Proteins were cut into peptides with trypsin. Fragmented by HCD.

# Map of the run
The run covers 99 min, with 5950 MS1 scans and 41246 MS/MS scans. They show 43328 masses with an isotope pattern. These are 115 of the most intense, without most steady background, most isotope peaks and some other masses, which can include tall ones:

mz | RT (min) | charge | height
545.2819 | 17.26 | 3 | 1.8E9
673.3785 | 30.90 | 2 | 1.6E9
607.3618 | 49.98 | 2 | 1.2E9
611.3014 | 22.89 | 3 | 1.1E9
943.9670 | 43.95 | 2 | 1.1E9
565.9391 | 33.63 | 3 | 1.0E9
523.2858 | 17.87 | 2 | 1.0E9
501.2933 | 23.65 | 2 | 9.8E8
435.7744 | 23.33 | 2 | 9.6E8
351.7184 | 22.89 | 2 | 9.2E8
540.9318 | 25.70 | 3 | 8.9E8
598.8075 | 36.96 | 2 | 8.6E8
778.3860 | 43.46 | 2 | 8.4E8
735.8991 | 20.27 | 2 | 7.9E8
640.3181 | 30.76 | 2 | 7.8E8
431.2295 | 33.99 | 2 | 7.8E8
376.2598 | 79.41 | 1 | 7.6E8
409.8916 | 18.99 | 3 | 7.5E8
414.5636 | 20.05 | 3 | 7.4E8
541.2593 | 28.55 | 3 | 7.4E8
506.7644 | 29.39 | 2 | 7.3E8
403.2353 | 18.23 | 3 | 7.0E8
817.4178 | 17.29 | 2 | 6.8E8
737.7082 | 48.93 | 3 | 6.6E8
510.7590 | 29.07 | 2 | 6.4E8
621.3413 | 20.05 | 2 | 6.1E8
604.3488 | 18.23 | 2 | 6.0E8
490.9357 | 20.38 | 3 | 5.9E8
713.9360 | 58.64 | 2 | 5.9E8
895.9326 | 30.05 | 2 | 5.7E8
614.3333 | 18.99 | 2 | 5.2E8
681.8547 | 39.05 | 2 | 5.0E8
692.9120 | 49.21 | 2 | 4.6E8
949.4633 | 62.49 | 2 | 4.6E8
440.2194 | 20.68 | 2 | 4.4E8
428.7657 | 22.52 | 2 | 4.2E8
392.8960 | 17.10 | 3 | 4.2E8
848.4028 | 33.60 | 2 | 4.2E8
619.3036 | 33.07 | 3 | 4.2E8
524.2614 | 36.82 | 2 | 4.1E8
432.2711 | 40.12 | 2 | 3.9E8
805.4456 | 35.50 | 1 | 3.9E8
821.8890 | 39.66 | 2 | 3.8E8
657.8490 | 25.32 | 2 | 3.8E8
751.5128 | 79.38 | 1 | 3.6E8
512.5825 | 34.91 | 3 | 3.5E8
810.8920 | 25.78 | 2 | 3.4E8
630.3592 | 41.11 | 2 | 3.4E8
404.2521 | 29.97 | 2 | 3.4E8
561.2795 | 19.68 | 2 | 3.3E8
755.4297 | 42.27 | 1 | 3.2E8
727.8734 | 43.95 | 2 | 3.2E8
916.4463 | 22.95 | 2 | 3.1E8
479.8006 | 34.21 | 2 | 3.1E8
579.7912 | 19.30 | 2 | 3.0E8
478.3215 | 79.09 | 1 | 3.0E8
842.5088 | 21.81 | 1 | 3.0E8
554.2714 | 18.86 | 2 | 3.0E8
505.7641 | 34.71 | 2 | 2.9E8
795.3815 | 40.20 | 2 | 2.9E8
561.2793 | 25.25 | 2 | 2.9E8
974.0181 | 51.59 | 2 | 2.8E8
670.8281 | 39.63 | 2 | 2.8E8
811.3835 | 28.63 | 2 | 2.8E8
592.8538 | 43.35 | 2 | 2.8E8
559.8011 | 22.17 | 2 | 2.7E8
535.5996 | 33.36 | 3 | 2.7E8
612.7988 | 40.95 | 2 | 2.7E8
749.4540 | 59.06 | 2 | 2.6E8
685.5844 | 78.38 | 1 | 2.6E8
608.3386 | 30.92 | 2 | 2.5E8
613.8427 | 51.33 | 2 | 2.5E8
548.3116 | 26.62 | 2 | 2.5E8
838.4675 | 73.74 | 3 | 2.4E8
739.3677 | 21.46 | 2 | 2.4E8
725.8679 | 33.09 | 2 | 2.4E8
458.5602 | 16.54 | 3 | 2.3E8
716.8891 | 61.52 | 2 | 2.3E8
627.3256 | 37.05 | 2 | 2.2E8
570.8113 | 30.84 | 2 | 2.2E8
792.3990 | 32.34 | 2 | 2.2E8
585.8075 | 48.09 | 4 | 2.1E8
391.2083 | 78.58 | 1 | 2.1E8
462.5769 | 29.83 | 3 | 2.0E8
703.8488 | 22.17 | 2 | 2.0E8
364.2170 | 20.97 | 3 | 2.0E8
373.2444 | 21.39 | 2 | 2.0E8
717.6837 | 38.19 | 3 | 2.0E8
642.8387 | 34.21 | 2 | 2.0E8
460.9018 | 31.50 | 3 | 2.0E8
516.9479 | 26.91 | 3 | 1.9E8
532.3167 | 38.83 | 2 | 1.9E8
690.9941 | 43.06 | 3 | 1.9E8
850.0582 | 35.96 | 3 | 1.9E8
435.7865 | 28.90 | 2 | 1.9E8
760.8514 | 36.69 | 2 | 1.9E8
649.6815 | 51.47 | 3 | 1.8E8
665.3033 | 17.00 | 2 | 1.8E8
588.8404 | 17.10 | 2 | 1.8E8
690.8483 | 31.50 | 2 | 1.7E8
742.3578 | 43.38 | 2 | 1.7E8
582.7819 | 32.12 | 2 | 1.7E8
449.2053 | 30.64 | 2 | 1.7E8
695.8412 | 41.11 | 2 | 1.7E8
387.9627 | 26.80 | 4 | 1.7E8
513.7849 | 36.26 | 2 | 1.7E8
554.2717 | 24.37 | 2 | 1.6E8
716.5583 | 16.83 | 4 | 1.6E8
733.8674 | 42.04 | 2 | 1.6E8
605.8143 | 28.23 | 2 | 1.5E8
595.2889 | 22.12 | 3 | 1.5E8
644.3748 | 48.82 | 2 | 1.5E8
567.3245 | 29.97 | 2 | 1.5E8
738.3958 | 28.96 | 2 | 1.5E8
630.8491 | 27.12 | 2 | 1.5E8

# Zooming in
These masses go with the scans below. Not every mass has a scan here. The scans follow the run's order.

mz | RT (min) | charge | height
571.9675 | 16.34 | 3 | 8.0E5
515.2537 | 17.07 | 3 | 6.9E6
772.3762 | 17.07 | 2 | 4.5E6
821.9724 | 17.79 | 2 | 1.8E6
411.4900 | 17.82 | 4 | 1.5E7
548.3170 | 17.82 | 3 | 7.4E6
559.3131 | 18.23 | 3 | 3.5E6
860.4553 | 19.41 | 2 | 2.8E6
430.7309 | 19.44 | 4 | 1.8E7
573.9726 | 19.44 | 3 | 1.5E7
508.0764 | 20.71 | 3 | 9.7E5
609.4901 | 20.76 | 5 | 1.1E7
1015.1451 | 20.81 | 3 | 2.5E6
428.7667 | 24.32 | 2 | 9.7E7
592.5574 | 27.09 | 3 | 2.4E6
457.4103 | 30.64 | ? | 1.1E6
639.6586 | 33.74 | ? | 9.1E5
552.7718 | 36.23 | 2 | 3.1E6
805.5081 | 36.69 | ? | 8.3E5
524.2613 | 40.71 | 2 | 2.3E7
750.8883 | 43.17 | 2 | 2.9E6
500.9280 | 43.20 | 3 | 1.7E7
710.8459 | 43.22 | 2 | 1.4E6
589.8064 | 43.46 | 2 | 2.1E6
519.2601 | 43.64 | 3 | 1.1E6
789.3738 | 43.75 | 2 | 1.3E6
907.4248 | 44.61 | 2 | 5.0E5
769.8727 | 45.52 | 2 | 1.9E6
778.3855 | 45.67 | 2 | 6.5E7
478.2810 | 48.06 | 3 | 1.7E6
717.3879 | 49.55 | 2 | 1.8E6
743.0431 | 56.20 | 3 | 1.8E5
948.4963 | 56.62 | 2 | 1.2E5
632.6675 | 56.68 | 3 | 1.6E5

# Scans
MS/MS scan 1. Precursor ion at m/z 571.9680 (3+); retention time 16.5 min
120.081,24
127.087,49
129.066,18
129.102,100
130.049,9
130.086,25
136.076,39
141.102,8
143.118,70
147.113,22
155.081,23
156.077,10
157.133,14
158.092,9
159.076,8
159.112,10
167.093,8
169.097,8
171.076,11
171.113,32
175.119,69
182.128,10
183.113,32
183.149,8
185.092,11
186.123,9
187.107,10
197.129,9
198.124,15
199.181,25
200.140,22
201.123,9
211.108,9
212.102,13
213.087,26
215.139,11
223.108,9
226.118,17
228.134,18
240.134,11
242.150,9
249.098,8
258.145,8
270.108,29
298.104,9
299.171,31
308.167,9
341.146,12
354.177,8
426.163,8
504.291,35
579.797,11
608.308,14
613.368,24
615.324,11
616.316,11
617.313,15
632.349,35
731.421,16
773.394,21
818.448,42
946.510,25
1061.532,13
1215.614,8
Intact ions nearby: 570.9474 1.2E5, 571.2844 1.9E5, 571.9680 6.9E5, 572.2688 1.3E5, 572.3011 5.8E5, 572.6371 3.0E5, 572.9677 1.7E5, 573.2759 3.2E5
Marked peaks: 175.119 y(1); 504.291 y(4); 632.349 y(5); 731.421 y(6); 818.448 y(7); 946.510 y(9); 1061.532 y(10); 579.797 y(11)++; 1215.614 y(12); 608.308 y(12)++; 171.113 b(2); 299.171 b(3); 158.092 y(1)-NH3; 615.324 y(5)-NH3; 308.167 y(5)-NH3++; 143.118 a(2); 240.134 VTG-H2O internal; 258.145 VTG internal; 270.108 GPD internal; 341.146 PDGA internal
Peptide call: AVQVTGPDGASVQGSK(cam)R 0.70; or another sequence or form 0.30

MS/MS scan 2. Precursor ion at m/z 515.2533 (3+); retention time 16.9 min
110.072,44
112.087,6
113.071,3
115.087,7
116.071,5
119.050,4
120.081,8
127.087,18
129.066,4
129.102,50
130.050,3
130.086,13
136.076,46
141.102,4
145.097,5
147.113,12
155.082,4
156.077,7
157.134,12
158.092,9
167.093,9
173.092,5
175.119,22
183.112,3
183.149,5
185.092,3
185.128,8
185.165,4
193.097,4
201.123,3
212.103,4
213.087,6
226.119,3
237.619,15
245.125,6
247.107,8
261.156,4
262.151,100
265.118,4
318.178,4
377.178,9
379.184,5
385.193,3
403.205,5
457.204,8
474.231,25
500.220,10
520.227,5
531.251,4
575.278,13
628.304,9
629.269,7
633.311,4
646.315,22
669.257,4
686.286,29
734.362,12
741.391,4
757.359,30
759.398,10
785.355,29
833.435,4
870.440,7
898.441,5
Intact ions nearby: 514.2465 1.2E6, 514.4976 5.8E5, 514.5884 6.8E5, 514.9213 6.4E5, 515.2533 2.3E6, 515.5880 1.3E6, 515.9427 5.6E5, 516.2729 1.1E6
Marked peaks: 175.119 y(1); 262.151 y(2); 377.178 y(3); 474.231 y(4); 237.619 y(4)++; 575.278 y(5); 646.315 y(6); 759.398 y(7); 385.193 b(3); 500.220 b(4); 629.269 b(5); 686.286 b(6); 785.355 b(7); 898.441 b(8); 158.092 y(1)-NH3; 245.125 y(2)-NH3; 457.204 y(4)-NH3; 628.304 y(6)-H2O; 741.391 y(7)-H2O; 669.257 b(6)-NH3; 757.359 a(7); 870.440 a(8); 145.097 AT-CO internal; 155.082 AT-H2O internal; 157.134 LA-CO internal; 173.092 AT internal; 185.092 PD-CO internal; 185.128 LA internal; 213.087 PD internal; 112.087 Imm-R-NH3
Peptide call: NNRN(deam)EGVLATPDSR 0.85; or N(deam)NRNEGVLATPDSR 0.10; or NN(deam)RNEGVLATPDSR 0.05

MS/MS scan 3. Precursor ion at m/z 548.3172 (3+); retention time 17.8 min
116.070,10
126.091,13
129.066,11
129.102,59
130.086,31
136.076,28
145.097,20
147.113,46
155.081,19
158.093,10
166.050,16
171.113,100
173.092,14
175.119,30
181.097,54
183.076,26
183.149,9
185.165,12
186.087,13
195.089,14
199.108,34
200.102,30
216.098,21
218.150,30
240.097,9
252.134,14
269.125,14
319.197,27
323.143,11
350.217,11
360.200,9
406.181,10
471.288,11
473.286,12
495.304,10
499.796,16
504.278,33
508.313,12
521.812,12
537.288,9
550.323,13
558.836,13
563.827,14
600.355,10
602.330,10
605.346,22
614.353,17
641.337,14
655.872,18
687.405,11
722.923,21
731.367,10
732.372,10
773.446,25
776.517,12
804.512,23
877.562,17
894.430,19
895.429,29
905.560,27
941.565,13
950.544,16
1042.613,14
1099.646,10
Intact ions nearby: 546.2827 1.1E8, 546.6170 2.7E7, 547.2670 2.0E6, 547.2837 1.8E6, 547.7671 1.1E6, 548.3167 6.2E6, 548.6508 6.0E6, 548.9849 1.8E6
Marked peaks: 147.113 y(1); 218.150 y(2); 319.197 y(3); 504.278 y(5); 641.337 y(6); 950.544 y(9); 687.405 y(13)++; 722.923 y(14)++; 773.446 y(15)++; 199.108 b(2); 129.102 y(1)-H2O; 130.086 y(1)-NH3; 181.097 b(2)-H2O; 252.134 b(3)-H2O; 171.113 a(2); 350.217 IVH internal
Peptide call: PTAGPLRPIVHGQTAK 0.99

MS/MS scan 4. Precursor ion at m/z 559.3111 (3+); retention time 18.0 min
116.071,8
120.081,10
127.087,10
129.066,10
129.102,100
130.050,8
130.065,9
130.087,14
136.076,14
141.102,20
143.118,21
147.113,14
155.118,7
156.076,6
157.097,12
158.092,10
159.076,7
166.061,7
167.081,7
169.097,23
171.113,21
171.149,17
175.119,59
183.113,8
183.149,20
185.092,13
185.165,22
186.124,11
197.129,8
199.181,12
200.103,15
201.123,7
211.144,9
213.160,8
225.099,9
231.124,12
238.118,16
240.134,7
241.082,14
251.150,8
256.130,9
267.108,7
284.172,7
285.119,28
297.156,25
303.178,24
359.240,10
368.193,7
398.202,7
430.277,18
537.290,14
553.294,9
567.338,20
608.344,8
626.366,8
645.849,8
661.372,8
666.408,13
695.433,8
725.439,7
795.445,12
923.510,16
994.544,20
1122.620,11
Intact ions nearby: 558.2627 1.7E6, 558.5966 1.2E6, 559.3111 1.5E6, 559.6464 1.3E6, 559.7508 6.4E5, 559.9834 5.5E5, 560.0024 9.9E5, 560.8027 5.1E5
Marked peaks: 175.119 y(1); 359.240 y(3); 430.277 y(4); 567.338 y(5); 284.172 y(5)++; 666.408 y(6); 795.445 y(7); 923.510 y(8); 994.544 y(9); 645.849 y(12)++; 158.092 y(1)-NH3; 553.294 y(10)-NH3++; 211.144 b(2)-NH3; 141.102 b(3)-H2O++; 238.118 ASP-H2O internal; 256.130 ASP internal; 297.156 PAQ internal; 368.193 PAQA internal
Peptide call: KVASPAQAQEVHAALR 0.99

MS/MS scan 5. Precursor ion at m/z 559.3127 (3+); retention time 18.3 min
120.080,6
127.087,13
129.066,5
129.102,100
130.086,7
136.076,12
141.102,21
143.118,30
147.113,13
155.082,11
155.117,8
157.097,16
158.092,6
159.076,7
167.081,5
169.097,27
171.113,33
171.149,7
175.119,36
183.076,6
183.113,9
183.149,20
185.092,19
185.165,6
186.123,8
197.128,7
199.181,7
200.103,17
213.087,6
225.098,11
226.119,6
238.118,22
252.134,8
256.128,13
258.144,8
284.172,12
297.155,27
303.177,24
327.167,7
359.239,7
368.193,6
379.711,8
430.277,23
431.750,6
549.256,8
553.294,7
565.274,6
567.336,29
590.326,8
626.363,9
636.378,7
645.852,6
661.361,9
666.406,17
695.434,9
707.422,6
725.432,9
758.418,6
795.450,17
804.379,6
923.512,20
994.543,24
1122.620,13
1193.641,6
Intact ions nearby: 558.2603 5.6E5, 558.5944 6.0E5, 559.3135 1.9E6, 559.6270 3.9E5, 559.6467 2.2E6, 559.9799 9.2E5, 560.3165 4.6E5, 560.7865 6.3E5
Same precursor as scan 4 and at about the same time. The peaks in common include that scan's y(4), y(5), y(5)++, y(6), y(7), y(8), y(9) and y(12)++.
Marked peaks: 175.119 y(1); 359.239 y(3); 430.277 y(4); 567.336 y(5); 284.172 y(5)++; 666.406 y(6); 795.450 y(7); 923.512 y(8); 994.543 y(9); 1193.641 y(11); 645.852 y(12)++; 158.092 y(1)-NH3; 553.294 y(10)-NH3++; 141.102 b(3)-H2O++; 238.118 ASP-H2O internal; 256.128 ASP internal; 258.144 VAS internal; 297.155 PAQ internal; 327.167 ASPA internal; 368.193 PAQA internal
Peptide call: KVASPAQAQEVHAALR 0.99

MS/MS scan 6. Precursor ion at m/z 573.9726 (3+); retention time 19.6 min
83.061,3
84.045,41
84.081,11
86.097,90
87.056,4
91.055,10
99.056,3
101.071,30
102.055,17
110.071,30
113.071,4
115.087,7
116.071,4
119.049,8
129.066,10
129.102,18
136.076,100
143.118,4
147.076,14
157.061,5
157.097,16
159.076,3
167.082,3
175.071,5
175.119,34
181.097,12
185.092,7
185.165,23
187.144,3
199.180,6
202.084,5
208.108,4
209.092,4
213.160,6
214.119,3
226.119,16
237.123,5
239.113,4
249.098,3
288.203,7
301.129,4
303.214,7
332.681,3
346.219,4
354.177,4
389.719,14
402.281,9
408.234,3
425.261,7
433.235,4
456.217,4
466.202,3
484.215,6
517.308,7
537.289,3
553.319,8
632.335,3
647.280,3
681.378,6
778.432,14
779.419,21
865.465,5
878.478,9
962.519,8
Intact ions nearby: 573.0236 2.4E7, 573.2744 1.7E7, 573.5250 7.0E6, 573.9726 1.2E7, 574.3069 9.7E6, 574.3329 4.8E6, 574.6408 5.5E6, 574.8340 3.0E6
Marked peaks: 175.119 y(1); 402.281 y(3); 517.308 y(4); 632.335 y(5); 878.478 y(7); 213.160 b(2); 185.165 a(2); 84.045 Imm-E-H2O; 84.081 Imm-K-NH3; 86.097 Imm-L/I; 87.056 Imm-N; 102.055 Imm-E
Peptide call: IVNSEGNKVFDDKVR 0.99

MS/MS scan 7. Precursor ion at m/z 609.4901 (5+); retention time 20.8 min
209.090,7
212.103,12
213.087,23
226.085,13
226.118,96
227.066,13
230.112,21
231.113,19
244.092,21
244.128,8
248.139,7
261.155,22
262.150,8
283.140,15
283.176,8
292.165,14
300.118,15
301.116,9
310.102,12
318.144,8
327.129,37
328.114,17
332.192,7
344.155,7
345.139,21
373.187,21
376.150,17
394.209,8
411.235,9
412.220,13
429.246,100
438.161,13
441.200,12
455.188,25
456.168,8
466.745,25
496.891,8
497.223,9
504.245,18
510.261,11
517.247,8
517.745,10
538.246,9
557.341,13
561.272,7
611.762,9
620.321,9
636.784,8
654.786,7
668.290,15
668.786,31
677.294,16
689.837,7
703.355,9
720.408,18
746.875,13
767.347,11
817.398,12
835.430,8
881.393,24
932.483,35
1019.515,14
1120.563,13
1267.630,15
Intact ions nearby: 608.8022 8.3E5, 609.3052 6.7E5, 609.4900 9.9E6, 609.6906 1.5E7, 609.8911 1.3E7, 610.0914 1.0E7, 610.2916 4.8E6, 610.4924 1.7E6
Marked peaks: 261.155 y(2); 332.192 y(3); 429.246 y(4); 557.341 y(5); 720.408 y(6); 835.430 y(7); 932.483 y(8); 466.745 y(8)++; 1019.515 y(9); 510.261 y(9)++; 1120.563 y(10); 1267.630 y(11); 746.875 y(13)++; 244.092 b(2); 345.139 b(3); 677.294 b(12)++; 244.128 y(2)-NH3; 411.235 y(4)-H2O; 412.220 y(4)-NH3; 689.837 y(12)-NH3++; 226.085 b(2)-H2O; 227.066 b(2)-NH3; 327.129 b(3)-H2O; 328.114 b(3)-NH3; 455.188 b(4)-H2O; 456.168 b(4)-NH3; 538.246 b(10)-NH3++; 611.762 b(11)-NH3++; 668.290 b(12)-H2O++; 668.786 b(12)-NH3++; 767.347 b(14)-H2O++; 212.103 NP internal; 213.087 PD internal; 226.118 QP internal; 230.112 TQ internal; 283.140 QPG internal; 283.176 PGK internal; 292.165 YK internal; 300.118 SPD internal; 373.187 PQF internal; 376.150 PDY internal; 504.245 PDYK internal
Peptide call: QDTQPGKEHAM(ox)NPTPQFTSPDYKPANK 0.98

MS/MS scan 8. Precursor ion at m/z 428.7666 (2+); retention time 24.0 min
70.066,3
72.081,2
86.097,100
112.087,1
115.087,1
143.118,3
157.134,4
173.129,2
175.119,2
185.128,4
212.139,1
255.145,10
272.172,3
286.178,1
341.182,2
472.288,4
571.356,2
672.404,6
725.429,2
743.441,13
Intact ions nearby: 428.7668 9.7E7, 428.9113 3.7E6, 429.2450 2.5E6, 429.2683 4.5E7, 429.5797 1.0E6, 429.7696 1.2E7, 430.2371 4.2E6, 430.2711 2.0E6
Marked peaks: -
Peptide call: unassigned

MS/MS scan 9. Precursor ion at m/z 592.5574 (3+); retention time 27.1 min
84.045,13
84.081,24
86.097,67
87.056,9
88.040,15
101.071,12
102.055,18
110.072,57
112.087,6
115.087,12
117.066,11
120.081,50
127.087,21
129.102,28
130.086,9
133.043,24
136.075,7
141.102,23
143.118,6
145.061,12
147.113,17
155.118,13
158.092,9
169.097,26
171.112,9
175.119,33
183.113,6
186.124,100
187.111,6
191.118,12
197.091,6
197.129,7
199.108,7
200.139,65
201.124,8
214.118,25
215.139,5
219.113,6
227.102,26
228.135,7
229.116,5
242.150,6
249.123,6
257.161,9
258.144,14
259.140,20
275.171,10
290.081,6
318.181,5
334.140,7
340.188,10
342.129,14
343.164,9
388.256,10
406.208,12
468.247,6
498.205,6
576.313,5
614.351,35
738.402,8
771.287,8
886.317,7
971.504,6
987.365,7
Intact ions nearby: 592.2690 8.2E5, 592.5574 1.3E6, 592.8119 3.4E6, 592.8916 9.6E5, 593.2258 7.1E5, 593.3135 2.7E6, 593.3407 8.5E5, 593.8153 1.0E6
Marked peaks: 175.119 y(1); 771.287 y(5); 886.317 y(6); 987.365 y(7); 145.061 b(2); 158.092 y(1)-NH3; 117.066 a(2); 84.045 Imm-E-H2O; 88.040 Imm-D; 102.055 Imm-E; 110.072 Imm-H; 112.087 Imm-R-NH3; 120.081 Imm-F; 133.043 Imm-C(cam)
Peptide call: SGC(cam)EAFHTDEFC(cam)C(cam)R 0.75; or another sequence or form 0.25

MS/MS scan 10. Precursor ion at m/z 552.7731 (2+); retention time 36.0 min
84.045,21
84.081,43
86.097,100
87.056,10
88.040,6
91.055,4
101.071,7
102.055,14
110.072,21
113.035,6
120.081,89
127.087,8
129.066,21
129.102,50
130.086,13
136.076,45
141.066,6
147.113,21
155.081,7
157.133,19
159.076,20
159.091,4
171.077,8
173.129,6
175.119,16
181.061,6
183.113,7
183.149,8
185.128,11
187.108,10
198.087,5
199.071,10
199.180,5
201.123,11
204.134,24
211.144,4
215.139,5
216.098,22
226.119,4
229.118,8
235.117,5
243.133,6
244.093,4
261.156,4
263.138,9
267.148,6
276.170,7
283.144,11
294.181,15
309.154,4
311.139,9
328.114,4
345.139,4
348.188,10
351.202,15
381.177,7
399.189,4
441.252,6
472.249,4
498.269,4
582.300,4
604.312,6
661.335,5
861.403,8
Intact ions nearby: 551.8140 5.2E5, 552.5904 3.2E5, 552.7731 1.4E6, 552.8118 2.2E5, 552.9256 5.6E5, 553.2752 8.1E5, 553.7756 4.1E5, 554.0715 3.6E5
Marked peaks: -
Peptide call: none found

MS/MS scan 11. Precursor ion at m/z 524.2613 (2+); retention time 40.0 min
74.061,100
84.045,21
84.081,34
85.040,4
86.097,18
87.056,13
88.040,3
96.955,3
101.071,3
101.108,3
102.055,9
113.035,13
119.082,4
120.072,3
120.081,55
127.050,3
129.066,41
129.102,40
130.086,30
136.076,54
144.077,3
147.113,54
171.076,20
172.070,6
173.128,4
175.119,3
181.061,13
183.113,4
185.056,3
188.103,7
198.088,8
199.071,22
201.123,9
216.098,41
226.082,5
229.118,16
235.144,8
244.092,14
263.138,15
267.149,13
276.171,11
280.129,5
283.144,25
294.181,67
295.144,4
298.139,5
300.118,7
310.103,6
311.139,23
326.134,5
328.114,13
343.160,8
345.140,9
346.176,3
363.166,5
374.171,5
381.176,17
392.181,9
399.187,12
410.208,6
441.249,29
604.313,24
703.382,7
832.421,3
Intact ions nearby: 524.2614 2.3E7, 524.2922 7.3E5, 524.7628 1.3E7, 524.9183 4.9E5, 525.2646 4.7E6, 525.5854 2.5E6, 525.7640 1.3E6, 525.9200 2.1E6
Marked peaks: 147.113 y(1); 294.181 y(2); 441.249 y(3); 604.313 y(4); 703.382 y(5); 832.421 y(6); 216.098 b(2); 345.140 b(3); 129.102 y(1)-H2O; 130.086 y(1)-NH3; 276.171 y(2)-H2O; 198.088 b(2)-H2O; 199.071 b(2)-NH3; 328.114 b(3)-NH3; 74.061 a(1); 188.103 a(2); 201.123 EV-CO internal; 226.082 NE-H2O internal; 229.118 EV internal; 235.144 VY-CO internal; 244.092 NE internal; 263.138 VY internal; 267.149 FF-CO internal; 283.144 YF-CO internal; 295.144 FF internal; 311.139 YF internal; 343.160 NEV internal; 374.171 EVY-H2O internal; 392.181 EVY internal; 410.208 VYF internal; 84.045 Imm-E-H2O; 84.081 Imm-K-NH3; 87.056 Imm-N; 101.108 Imm-K; 102.055 Imm-E; 120.081 Imm-F; 136.076 Imm-Y
Peptide call: TNEVYFFK 0.99

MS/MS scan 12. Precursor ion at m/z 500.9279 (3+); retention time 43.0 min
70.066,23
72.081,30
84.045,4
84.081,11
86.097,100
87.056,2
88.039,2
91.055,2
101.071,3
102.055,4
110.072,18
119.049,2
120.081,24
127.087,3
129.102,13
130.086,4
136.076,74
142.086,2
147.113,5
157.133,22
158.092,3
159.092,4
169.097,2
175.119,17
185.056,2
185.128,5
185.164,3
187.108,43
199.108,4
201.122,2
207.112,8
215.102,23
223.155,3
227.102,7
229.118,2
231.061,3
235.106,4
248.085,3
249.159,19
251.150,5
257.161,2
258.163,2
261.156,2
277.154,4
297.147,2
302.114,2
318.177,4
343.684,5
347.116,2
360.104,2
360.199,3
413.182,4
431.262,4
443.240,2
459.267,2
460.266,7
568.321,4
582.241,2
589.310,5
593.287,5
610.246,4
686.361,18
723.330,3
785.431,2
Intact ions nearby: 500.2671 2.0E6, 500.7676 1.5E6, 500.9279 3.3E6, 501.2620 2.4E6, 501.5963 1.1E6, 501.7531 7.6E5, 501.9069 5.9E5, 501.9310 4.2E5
Marked peaks: 147.113 y(1); 261.156 y(2); 318.177 y(3); 431.262 y(4); 568.321 y(5); 277.154 b(2); 129.102 y(1)-H2O; 130.086 y(1)-NH3; 249.159 a(2); 360.104 DDE internal; 84.045 Imm-E-H2O; 84.081 Imm-K-NH3; 86.097 Imm-L/I; 87.056 Imm-N; 88.039 Imm-D; 102.055 Imm-E; 110.072 Imm-H; 136.076 Imm-Y
Peptide call: LYALDDELHLGNK 0.99
Likely also present: DVVPEWVR, 2+, precursor 500.27. Ions: 175.119 y(1); 215.102 b(2); 460.266 y(3); 589.310 y(4); 686.361 y(5); 785.431 y(6)

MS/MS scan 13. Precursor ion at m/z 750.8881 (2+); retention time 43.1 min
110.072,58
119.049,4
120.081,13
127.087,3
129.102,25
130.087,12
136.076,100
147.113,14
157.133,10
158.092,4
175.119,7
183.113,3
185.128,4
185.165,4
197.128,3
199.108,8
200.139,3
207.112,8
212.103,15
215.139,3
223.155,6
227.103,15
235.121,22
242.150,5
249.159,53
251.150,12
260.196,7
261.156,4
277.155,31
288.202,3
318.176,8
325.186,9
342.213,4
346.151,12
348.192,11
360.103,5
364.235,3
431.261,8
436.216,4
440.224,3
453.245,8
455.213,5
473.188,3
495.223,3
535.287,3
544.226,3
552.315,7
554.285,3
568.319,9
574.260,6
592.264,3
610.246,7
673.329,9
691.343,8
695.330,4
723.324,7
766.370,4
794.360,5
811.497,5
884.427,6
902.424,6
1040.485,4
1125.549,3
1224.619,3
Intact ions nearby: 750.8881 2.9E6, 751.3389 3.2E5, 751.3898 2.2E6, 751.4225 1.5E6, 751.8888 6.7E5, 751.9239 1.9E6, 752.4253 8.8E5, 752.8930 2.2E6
Same neutral mass as scan 12, at another charge and at about the same time. The peaks in common include that scan's b(2), y(1), y(2), y(3), y(4) and y(5).
Marked peaks: 147.113 y(1); 261.156 y(2); 318.176 y(3); 431.261 y(4); 568.319 y(5); 1224.619 y(11); 277.155 b(2); 348.192 b(3); 129.102 y(1)-H2O; 130.087 y(1)-NH3; 249.159 a(2); 157.133 AL-CO internal; 185.128 AL internal; 223.155 LH-CO internal; 251.150 LH internal; 360.103 DDE internal; 364.235 LHL internal; 473.188 LDDE internal; 495.223 DELH internal; 110.072 Imm-H; 136.076 Imm-Y
Peptide call: LYALDDELHLGNK 0.99

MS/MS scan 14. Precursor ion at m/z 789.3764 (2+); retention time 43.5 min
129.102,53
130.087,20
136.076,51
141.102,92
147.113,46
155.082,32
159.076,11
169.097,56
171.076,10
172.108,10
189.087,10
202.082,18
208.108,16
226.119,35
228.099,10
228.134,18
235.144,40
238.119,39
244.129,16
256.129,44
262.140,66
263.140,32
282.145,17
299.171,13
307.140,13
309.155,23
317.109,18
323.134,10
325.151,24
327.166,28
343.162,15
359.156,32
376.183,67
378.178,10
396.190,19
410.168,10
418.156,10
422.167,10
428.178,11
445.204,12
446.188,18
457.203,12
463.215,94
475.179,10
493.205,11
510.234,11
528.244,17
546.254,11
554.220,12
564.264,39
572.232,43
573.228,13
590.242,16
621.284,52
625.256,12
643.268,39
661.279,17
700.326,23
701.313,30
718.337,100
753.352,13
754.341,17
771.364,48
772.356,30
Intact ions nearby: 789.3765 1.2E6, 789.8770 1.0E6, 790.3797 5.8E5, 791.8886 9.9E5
Marked peaks: 147.113 y(1); 262.140 y(2); 376.183 y(3); 463.215 y(4); 564.264 y(5); 621.284 y(6); 718.337 y(7); 263.140 b(2); 129.102 y(1)-H2O; 130.087 y(1)-NH3; 244.129 y(2)-H2O; 359.156 y(3)-NH3; 445.204 y(4)-H2O; 446.188 y(4)-NH3; 546.254 y(5)-H2O; 700.326 y(7)-H2O; 701.313 y(7)-NH3; 771.364 b(6)-H2O; 235.144 a(2); 141.102 AP-CO internal; 155.082 PG internal; 159.076 GT internal; 169.097 AP internal; 171.076 TS-H2O internal; 189.087 TS internal; 202.082 SN internal; 226.119 APG internal; 238.119 PGT-H2O internal; 256.129 PGT internal; 317.109 SND internal; 327.166 APGT internal; 343.162 PGTS internal; 418.156 TSND internal; 457.203 PGTSN internal; 572.232 PGTSND internal; 136.076 Imm-Y
Peptide call: YVLLDYAPGTSNDK plus a sodium ion in place of a proton (+21.982 Da), site not determined 0.90

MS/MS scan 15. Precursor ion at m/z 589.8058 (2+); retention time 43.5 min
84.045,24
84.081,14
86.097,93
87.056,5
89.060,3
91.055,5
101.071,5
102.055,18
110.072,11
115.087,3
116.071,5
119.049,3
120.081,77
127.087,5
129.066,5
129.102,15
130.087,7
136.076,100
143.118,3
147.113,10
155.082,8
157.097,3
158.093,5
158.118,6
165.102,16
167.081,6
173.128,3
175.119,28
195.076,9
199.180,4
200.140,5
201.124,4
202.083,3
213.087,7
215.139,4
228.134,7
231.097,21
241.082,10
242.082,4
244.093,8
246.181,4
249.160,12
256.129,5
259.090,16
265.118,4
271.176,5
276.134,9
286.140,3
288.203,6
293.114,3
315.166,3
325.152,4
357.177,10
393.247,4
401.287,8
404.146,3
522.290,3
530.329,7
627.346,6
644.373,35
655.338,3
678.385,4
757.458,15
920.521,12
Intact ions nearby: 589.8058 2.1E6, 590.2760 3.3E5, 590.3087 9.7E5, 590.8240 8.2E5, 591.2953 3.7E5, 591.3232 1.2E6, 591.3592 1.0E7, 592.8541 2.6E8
Marked peaks: 175.119 y(1); 288.203 y(2); 401.287 y(3); 530.329 y(4); 644.373 y(5); 757.458 y(6); 920.521 y(7); 259.090 b(2); 158.093 y(1)-NH3; 271.176 y(2)-NH3; 627.346 y(5)-NH3; 241.082 b(2)-H2O; 404.146 b(3)-H2O; 102.055 a(1); 231.097 a(2); 200.140 IN-CO internal; 228.134 IN internal; 244.093 NE internal; 265.118 EY-CO internal; 293.114 EY internal; 357.177 INE internal; 84.045 Imm-E-H2O; 86.097 Imm-L/I; 87.056 Imm-N; 136.076 Imm-Y
Peptide call: EEYINELIR 0.99

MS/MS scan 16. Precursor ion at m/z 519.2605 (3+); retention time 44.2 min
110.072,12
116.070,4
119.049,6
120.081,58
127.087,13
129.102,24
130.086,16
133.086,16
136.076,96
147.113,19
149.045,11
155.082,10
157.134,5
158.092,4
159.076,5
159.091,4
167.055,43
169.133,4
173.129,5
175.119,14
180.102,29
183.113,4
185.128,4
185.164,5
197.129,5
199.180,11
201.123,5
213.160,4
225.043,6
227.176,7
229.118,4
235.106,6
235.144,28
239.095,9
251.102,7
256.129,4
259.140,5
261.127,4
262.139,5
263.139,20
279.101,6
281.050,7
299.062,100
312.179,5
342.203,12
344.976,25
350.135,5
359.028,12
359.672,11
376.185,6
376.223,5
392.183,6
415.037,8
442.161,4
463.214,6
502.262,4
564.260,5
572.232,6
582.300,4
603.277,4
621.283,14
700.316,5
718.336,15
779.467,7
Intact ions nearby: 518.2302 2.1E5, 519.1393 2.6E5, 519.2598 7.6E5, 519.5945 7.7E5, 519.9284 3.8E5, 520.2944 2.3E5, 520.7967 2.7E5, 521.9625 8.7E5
Against scan 14, the neutral mass is about 21.98 Da lighter. The peaks in common include scan 14's b(2), y(1), y(2), y(3), y(4), y(5), y(6) and y(7).
Marked peaks: 147.113 y(1); 262.139 y(2); 376.185 y(3); 463.214 y(4); 564.260 y(5); 621.283 y(6); 718.336 y(7); 359.672 y(7)++; 263.139 b(2); 376.223 b(3); 129.102 y(1)-H2O; 130.086 y(1)-NH3; 603.277 y(6)-H2O; 235.144 a(2); 256.129 PGT internal; 342.203 LLD internal; 350.135 DYA internal; 392.183 LDY internal; 572.232 PGTSND internal; 136.076 Imm-Y
Peptide call: YVLLDYAPGTSNDK 0.99

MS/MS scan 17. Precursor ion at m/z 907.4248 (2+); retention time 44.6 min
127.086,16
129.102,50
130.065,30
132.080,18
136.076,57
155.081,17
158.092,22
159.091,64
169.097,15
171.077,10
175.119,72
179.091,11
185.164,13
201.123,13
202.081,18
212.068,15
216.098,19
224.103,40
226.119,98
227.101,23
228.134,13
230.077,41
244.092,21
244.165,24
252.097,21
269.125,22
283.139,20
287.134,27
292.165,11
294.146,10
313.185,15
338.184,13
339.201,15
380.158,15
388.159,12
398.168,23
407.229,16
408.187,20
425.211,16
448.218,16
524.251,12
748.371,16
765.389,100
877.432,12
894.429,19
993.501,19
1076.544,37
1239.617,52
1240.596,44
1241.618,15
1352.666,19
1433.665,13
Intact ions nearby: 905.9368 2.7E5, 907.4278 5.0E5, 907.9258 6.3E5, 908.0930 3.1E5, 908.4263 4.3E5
Marked peaks: 175.119 y(1); 338.184 y(2); 425.211 y(3); 765.389 y(7); 894.429 y(8); 993.501 y(9); 398.168 b(4); 158.092 y(1)-NH3; 408.187 y(3)-NH3; 1076.544 y(10)-CH4SO; 252.097 b(3)-H2O; 380.158 b(4)-H2O; 283.139 GPQ internal; 339.201 PQL internal; 748.371 PQLYM(ox)V internal; 136.076 Imm-Y
Peptide call: DGPQLYM(ox)VEPSGVSYR 0.90

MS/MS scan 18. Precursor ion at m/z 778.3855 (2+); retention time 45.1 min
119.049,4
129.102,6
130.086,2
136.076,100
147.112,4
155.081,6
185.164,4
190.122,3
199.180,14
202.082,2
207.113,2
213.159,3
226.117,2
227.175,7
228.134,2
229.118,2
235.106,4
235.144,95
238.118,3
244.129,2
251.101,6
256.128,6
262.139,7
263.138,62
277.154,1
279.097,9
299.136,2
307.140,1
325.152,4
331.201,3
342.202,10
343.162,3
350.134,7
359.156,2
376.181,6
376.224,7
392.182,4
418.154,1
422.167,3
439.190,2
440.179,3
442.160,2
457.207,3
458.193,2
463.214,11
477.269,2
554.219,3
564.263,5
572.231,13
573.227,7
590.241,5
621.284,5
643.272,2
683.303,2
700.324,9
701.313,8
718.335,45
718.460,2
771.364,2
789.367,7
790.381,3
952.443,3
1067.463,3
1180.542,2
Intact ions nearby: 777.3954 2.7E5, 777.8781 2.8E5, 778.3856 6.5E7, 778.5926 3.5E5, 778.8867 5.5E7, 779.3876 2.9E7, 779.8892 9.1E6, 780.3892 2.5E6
The same neutral mass as scan 16, in a different charge state. The peaks in common include scan 16's b(3), y(1), y(2), y(3), y(4), y(5), y(6) and y(7).
Marked peaks: 147.112 y(1); 262.139 y(2); 376.181 y(3); 463.214 y(4); 564.263 y(5); 621.284 y(6); 718.335 y(7); 789.367 y(8); 952.443 y(9); 1067.463 y(10); 1180.542 y(11); 263.138 b(2); 376.224 b(3); 129.102 y(1)-H2O; 130.086 y(1)-NH3; 244.129 y(2)-H2O; 359.156 y(3)-NH3; 700.324 y(7)-H2O; 701.313 y(7)-NH3; 771.364 y(8)-H2O; 235.144 a(2); 155.081 PG internal; 185.164 VL-CO internal; 199.180 LL-CO internal; 202.082 SN internal; 207.113 YA-CO internal; 213.159 VL internal; 226.117 APG internal; 227.175 LL internal; 229.118 LD internal; 235.106 YA internal; 238.118 PGT-H2O internal; 251.101 DY-CO internal; 256.128 PGT internal; 279.097 DY internal; 342.202 LLD internal; 343.162 PGTS internal; 350.134 DYA internal; 392.182 LDY internal; 418.154 TSND internal; 572.231 PGTSND internal; 136.076 Imm-Y
Peptide call: YVLLDYAPGTSNDK 0.99

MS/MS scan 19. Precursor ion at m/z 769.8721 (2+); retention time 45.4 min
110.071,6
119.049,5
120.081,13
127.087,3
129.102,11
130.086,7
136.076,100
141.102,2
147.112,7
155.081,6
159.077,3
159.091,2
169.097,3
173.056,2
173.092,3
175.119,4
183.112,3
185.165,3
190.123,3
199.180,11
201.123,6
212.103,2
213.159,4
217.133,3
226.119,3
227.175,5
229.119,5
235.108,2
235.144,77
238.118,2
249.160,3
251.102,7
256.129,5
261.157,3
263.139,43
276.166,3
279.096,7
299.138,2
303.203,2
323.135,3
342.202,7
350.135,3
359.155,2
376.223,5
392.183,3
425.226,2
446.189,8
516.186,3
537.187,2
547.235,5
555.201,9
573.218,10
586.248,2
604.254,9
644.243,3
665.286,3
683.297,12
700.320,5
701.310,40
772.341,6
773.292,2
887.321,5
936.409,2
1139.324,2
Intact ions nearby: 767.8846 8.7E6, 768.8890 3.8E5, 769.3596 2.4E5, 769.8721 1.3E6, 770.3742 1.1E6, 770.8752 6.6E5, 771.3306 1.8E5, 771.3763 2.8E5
Compared with scan 18, the neutral mass is about 17.03 Da lighter. The peaks in common include scan 18's b(2), b(3) and y(1). Moved by the same mass: that scan's y(3) to 359.155, y(4) to 446.189, y(5) to 547.235, y(6) to 604.254, y(7) to 701.310.
Marked peaks: 147.112 y(1); 359.155 y(3); 446.189 y(4); 547.235 y(5); 604.254 y(6); 701.310 y(7); 772.341 y(8); 263.139 b(2); 376.223 b(3); 129.102 y(1)-H2O; 130.086 y(1)-NH3; 586.248 y(6)-H2O; 683.297 y(7)-H2O; 235.144 a(2); 127.087 PG-CO internal; 141.102 AP-CO internal; 155.081 PG internal; 159.077 GT internal; 169.097 AP internal; 185.165 VL-CO internal; 199.180 LL-CO internal; 201.123 LD-CO internal; 213.159 VL internal; 226.119 APG internal; 227.175 LL internal; 229.119 LD internal; 235.108 YA internal; 238.118 PGT-H2O internal; 251.102 DY-CO internal; 256.129 PGT internal; 279.096 DY internal; 342.202 LLD internal; 350.135 DYA internal; 392.183 LDY internal; 555.201 PGTSN(-nh3)D internal; 136.076 Imm-Y
Peptide call: YVLLDYAPGTSN(-nh3)DK 0.70; or another sequence or form 0.30

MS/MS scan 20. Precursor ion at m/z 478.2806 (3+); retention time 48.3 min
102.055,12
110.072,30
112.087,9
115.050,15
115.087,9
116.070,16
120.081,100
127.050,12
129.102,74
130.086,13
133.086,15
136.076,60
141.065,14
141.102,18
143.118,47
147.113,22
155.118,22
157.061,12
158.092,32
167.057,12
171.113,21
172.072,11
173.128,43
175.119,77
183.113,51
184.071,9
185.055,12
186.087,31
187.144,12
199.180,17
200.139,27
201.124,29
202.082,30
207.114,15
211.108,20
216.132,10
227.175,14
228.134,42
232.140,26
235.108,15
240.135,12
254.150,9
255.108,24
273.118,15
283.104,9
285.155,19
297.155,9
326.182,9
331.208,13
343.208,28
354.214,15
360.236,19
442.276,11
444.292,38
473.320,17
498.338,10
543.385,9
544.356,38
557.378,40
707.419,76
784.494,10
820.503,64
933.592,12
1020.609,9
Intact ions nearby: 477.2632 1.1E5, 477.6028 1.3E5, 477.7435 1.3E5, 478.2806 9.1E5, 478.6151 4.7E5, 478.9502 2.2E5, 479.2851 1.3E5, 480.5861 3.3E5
Marked peaks: 175.119 y(1); 232.140 y(2); 360.236 y(3); 473.320 y(4); 544.356 y(5); 707.419 y(6); 354.214 y(6)++; 820.503 y(7); 933.592 y(8); 228.134 b(2); 158.092 y(1)-NH3; 343.208 y(3)-NH3; 211.108 b(2)-NH3; 200.139 a(2); 255.108 ANS-H2O internal; 273.118 ANS internal; 112.087 Imm-R-NH3; 136.076 Imm-Y
Peptide call: LNANSIIYALKGR 0.50; or LNANSILYALKGR 0.50

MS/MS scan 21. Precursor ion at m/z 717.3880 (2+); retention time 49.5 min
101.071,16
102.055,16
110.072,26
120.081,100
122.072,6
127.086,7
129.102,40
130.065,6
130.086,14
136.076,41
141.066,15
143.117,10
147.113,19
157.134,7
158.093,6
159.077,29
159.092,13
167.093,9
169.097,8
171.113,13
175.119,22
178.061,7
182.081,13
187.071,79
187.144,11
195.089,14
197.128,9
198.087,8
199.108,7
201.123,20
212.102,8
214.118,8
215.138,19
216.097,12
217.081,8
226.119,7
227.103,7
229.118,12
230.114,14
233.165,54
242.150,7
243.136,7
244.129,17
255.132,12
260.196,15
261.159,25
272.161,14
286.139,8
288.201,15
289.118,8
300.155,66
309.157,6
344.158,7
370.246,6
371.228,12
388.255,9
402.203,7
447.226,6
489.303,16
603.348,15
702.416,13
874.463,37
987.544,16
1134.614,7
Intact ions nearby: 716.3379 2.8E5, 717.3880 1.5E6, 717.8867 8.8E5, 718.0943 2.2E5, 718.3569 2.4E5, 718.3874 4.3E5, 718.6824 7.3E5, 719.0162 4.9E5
Marked peaks: 147.113 y(1); 260.196 y(2); 388.255 y(3); 489.303 y(4); 603.348 y(5); 702.416 y(6); 874.463 y(8); 987.544 y(9); 1134.614 y(10); 187.071 b(2); 300.155 b(3); 447.226 b(4); 129.102 y(1)-H2O; 130.086 y(1)-NH3; 370.246 y(3)-H2O; 371.228 y(3)-NH3; 159.077 a(2); 272.161 a(3); 143.117 LG-CO internal; 171.113 LG internal; 198.087 NT-H2O internal; 212.102 TQ-H2O internal; 214.118 VN internal; 215.138 EL-CO internal; 216.097 NT internal; 230.114 TQ internal; 233.165 LF-CO internal; 242.150 QL internal; 243.136 EL internal; 261.159 LF internal; 286.139 LGD internal; 344.158 NTQ internal; 101.071 Imm-Q; 102.055 Imm-E; 120.081 Imm-F
Peptide call: GELFLGDVNTQLK 0.99

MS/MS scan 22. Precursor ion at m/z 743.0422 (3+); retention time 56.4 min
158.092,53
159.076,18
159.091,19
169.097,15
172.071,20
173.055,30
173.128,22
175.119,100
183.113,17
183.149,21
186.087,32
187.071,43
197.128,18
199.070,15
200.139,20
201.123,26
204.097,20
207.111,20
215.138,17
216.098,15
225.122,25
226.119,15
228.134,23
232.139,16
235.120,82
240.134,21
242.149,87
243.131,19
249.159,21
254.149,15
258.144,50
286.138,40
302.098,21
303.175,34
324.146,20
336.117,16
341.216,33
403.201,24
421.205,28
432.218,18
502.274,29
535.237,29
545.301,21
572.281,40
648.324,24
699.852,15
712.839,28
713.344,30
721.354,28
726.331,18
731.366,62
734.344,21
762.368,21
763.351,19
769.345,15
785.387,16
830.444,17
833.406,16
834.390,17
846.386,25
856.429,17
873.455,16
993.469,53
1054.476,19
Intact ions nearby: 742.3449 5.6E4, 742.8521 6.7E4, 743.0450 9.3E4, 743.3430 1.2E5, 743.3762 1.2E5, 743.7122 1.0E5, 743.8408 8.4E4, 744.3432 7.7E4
Marked peaks: 175.119 y(1); 403.201 y(3); 502.274 y(4); 830.444 y(7); 158.092 y(1)-NH3; 243.131 y(4)-NH3++
Peptide call: FK(carb)FPENSVELYAEKVNNR 0.15; or FKFPENSVELYAEK(carb)VNNR 0.10; or another sequence or form 0.75

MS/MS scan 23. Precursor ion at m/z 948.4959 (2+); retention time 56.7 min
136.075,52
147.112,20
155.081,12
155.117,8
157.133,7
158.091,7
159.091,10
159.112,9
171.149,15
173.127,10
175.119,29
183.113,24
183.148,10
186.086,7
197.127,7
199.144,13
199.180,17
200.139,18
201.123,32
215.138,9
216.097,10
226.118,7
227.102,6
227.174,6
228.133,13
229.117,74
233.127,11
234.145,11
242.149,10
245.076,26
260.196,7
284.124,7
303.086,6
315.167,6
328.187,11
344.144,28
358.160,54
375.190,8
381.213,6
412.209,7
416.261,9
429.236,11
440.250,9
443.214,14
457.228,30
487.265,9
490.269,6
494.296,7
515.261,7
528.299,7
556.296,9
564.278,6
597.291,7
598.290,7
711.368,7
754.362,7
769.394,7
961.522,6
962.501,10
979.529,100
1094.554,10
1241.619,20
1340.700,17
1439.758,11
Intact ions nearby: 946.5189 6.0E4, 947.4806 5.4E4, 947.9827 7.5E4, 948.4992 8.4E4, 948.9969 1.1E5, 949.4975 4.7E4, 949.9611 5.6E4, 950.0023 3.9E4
Marked peaks: 175.119 y(1); 416.261 y(3); 769.394 y(6); 979.529 y(8); 490.269 y(8)++; 1094.554 y(9); 1241.619 y(10); 1340.700 y(11); 1439.758 y(12); 229.117 b(2); 358.160 b(3); 457.228 b(4); 556.296 b(5); 158.091 y(1)-NH3; 961.522 y(8)-H2O; 962.501 y(8)-NH3; 201.123 a(2); 429.236 a(4); 528.299 a(5); 171.149 VV-CO internal; 199.144 VV internal; 242.149 QL internal; 245.076 DE internal; 328.187 EVV internal; 344.144 DEV internal; 443.214 DEVV internal; 564.278 PLSHE internal
Peptide call: LDEVVVFDPLSHEQLR 0.99

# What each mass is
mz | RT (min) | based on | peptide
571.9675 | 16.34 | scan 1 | AVQVTGPDGASVQGSK(cam)R (uncertain)
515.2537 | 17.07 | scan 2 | NNRN(deam)EGVLATPDSR (site uncertain)
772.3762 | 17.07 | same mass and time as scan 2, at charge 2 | NNRN(deam)EGVLATPDSR (site uncertain)
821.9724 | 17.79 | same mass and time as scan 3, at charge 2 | PTAGPLRPIVHGQTAK
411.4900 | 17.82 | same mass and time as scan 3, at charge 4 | PTAGPLRPIVHGQTAK
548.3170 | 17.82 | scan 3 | PTAGPLRPIVHGQTAK
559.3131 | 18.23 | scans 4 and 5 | KVASPAQAQEVHAALR
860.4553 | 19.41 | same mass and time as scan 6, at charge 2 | IVNSEGNKVFDDKVR
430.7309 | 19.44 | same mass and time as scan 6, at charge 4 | IVNSEGNKVFDDKVR
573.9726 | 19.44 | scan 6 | IVNSEGNKVFDDKVR
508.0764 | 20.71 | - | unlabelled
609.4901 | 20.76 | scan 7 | QDTQPGKEHAM(ox)NPTPQFTSPDYKPANK
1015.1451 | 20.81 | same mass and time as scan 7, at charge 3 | QDTQPGKEHAM(ox)NPTPQFTSPDYKPANK
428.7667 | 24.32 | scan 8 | unlabelled
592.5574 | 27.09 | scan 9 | SGC(cam)EAFHTDEFC(cam)C(cam)R (uncertain)
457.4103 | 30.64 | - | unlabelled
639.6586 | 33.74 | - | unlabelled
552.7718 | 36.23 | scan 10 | unlabelled
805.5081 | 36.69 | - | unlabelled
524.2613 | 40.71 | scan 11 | TNEVYFFK
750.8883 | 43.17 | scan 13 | LYALDDELHLGNK
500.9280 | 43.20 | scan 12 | LYALDDELHLGNK
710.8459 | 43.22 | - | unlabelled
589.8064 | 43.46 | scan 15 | EEYINELIR
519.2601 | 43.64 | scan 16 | YVLLDYAPGTSNDK
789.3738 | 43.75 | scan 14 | YVLLDYAPGTSNDK with a sodium ion in place of a proton (+21.982 Da) (unlocalised)
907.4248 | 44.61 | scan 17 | DGPQLYM(ox)VEPSGVSYR
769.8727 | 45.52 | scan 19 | YVLLDYAPGTSN(-nh3)DK (uncertain)
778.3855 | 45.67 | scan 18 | YVLLDYAPGTSNDK
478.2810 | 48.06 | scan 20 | LNANSIIYALKGR (I or L uncertain)
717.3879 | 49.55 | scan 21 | GELFLGDVNTQLK
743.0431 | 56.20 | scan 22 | FK(carb)FPENSVELYAEKVNNR (only a guess)
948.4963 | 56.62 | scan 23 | LDEVVVFDPLSHEQLR
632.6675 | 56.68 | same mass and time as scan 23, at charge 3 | LDEVVVFDPLSHEQLR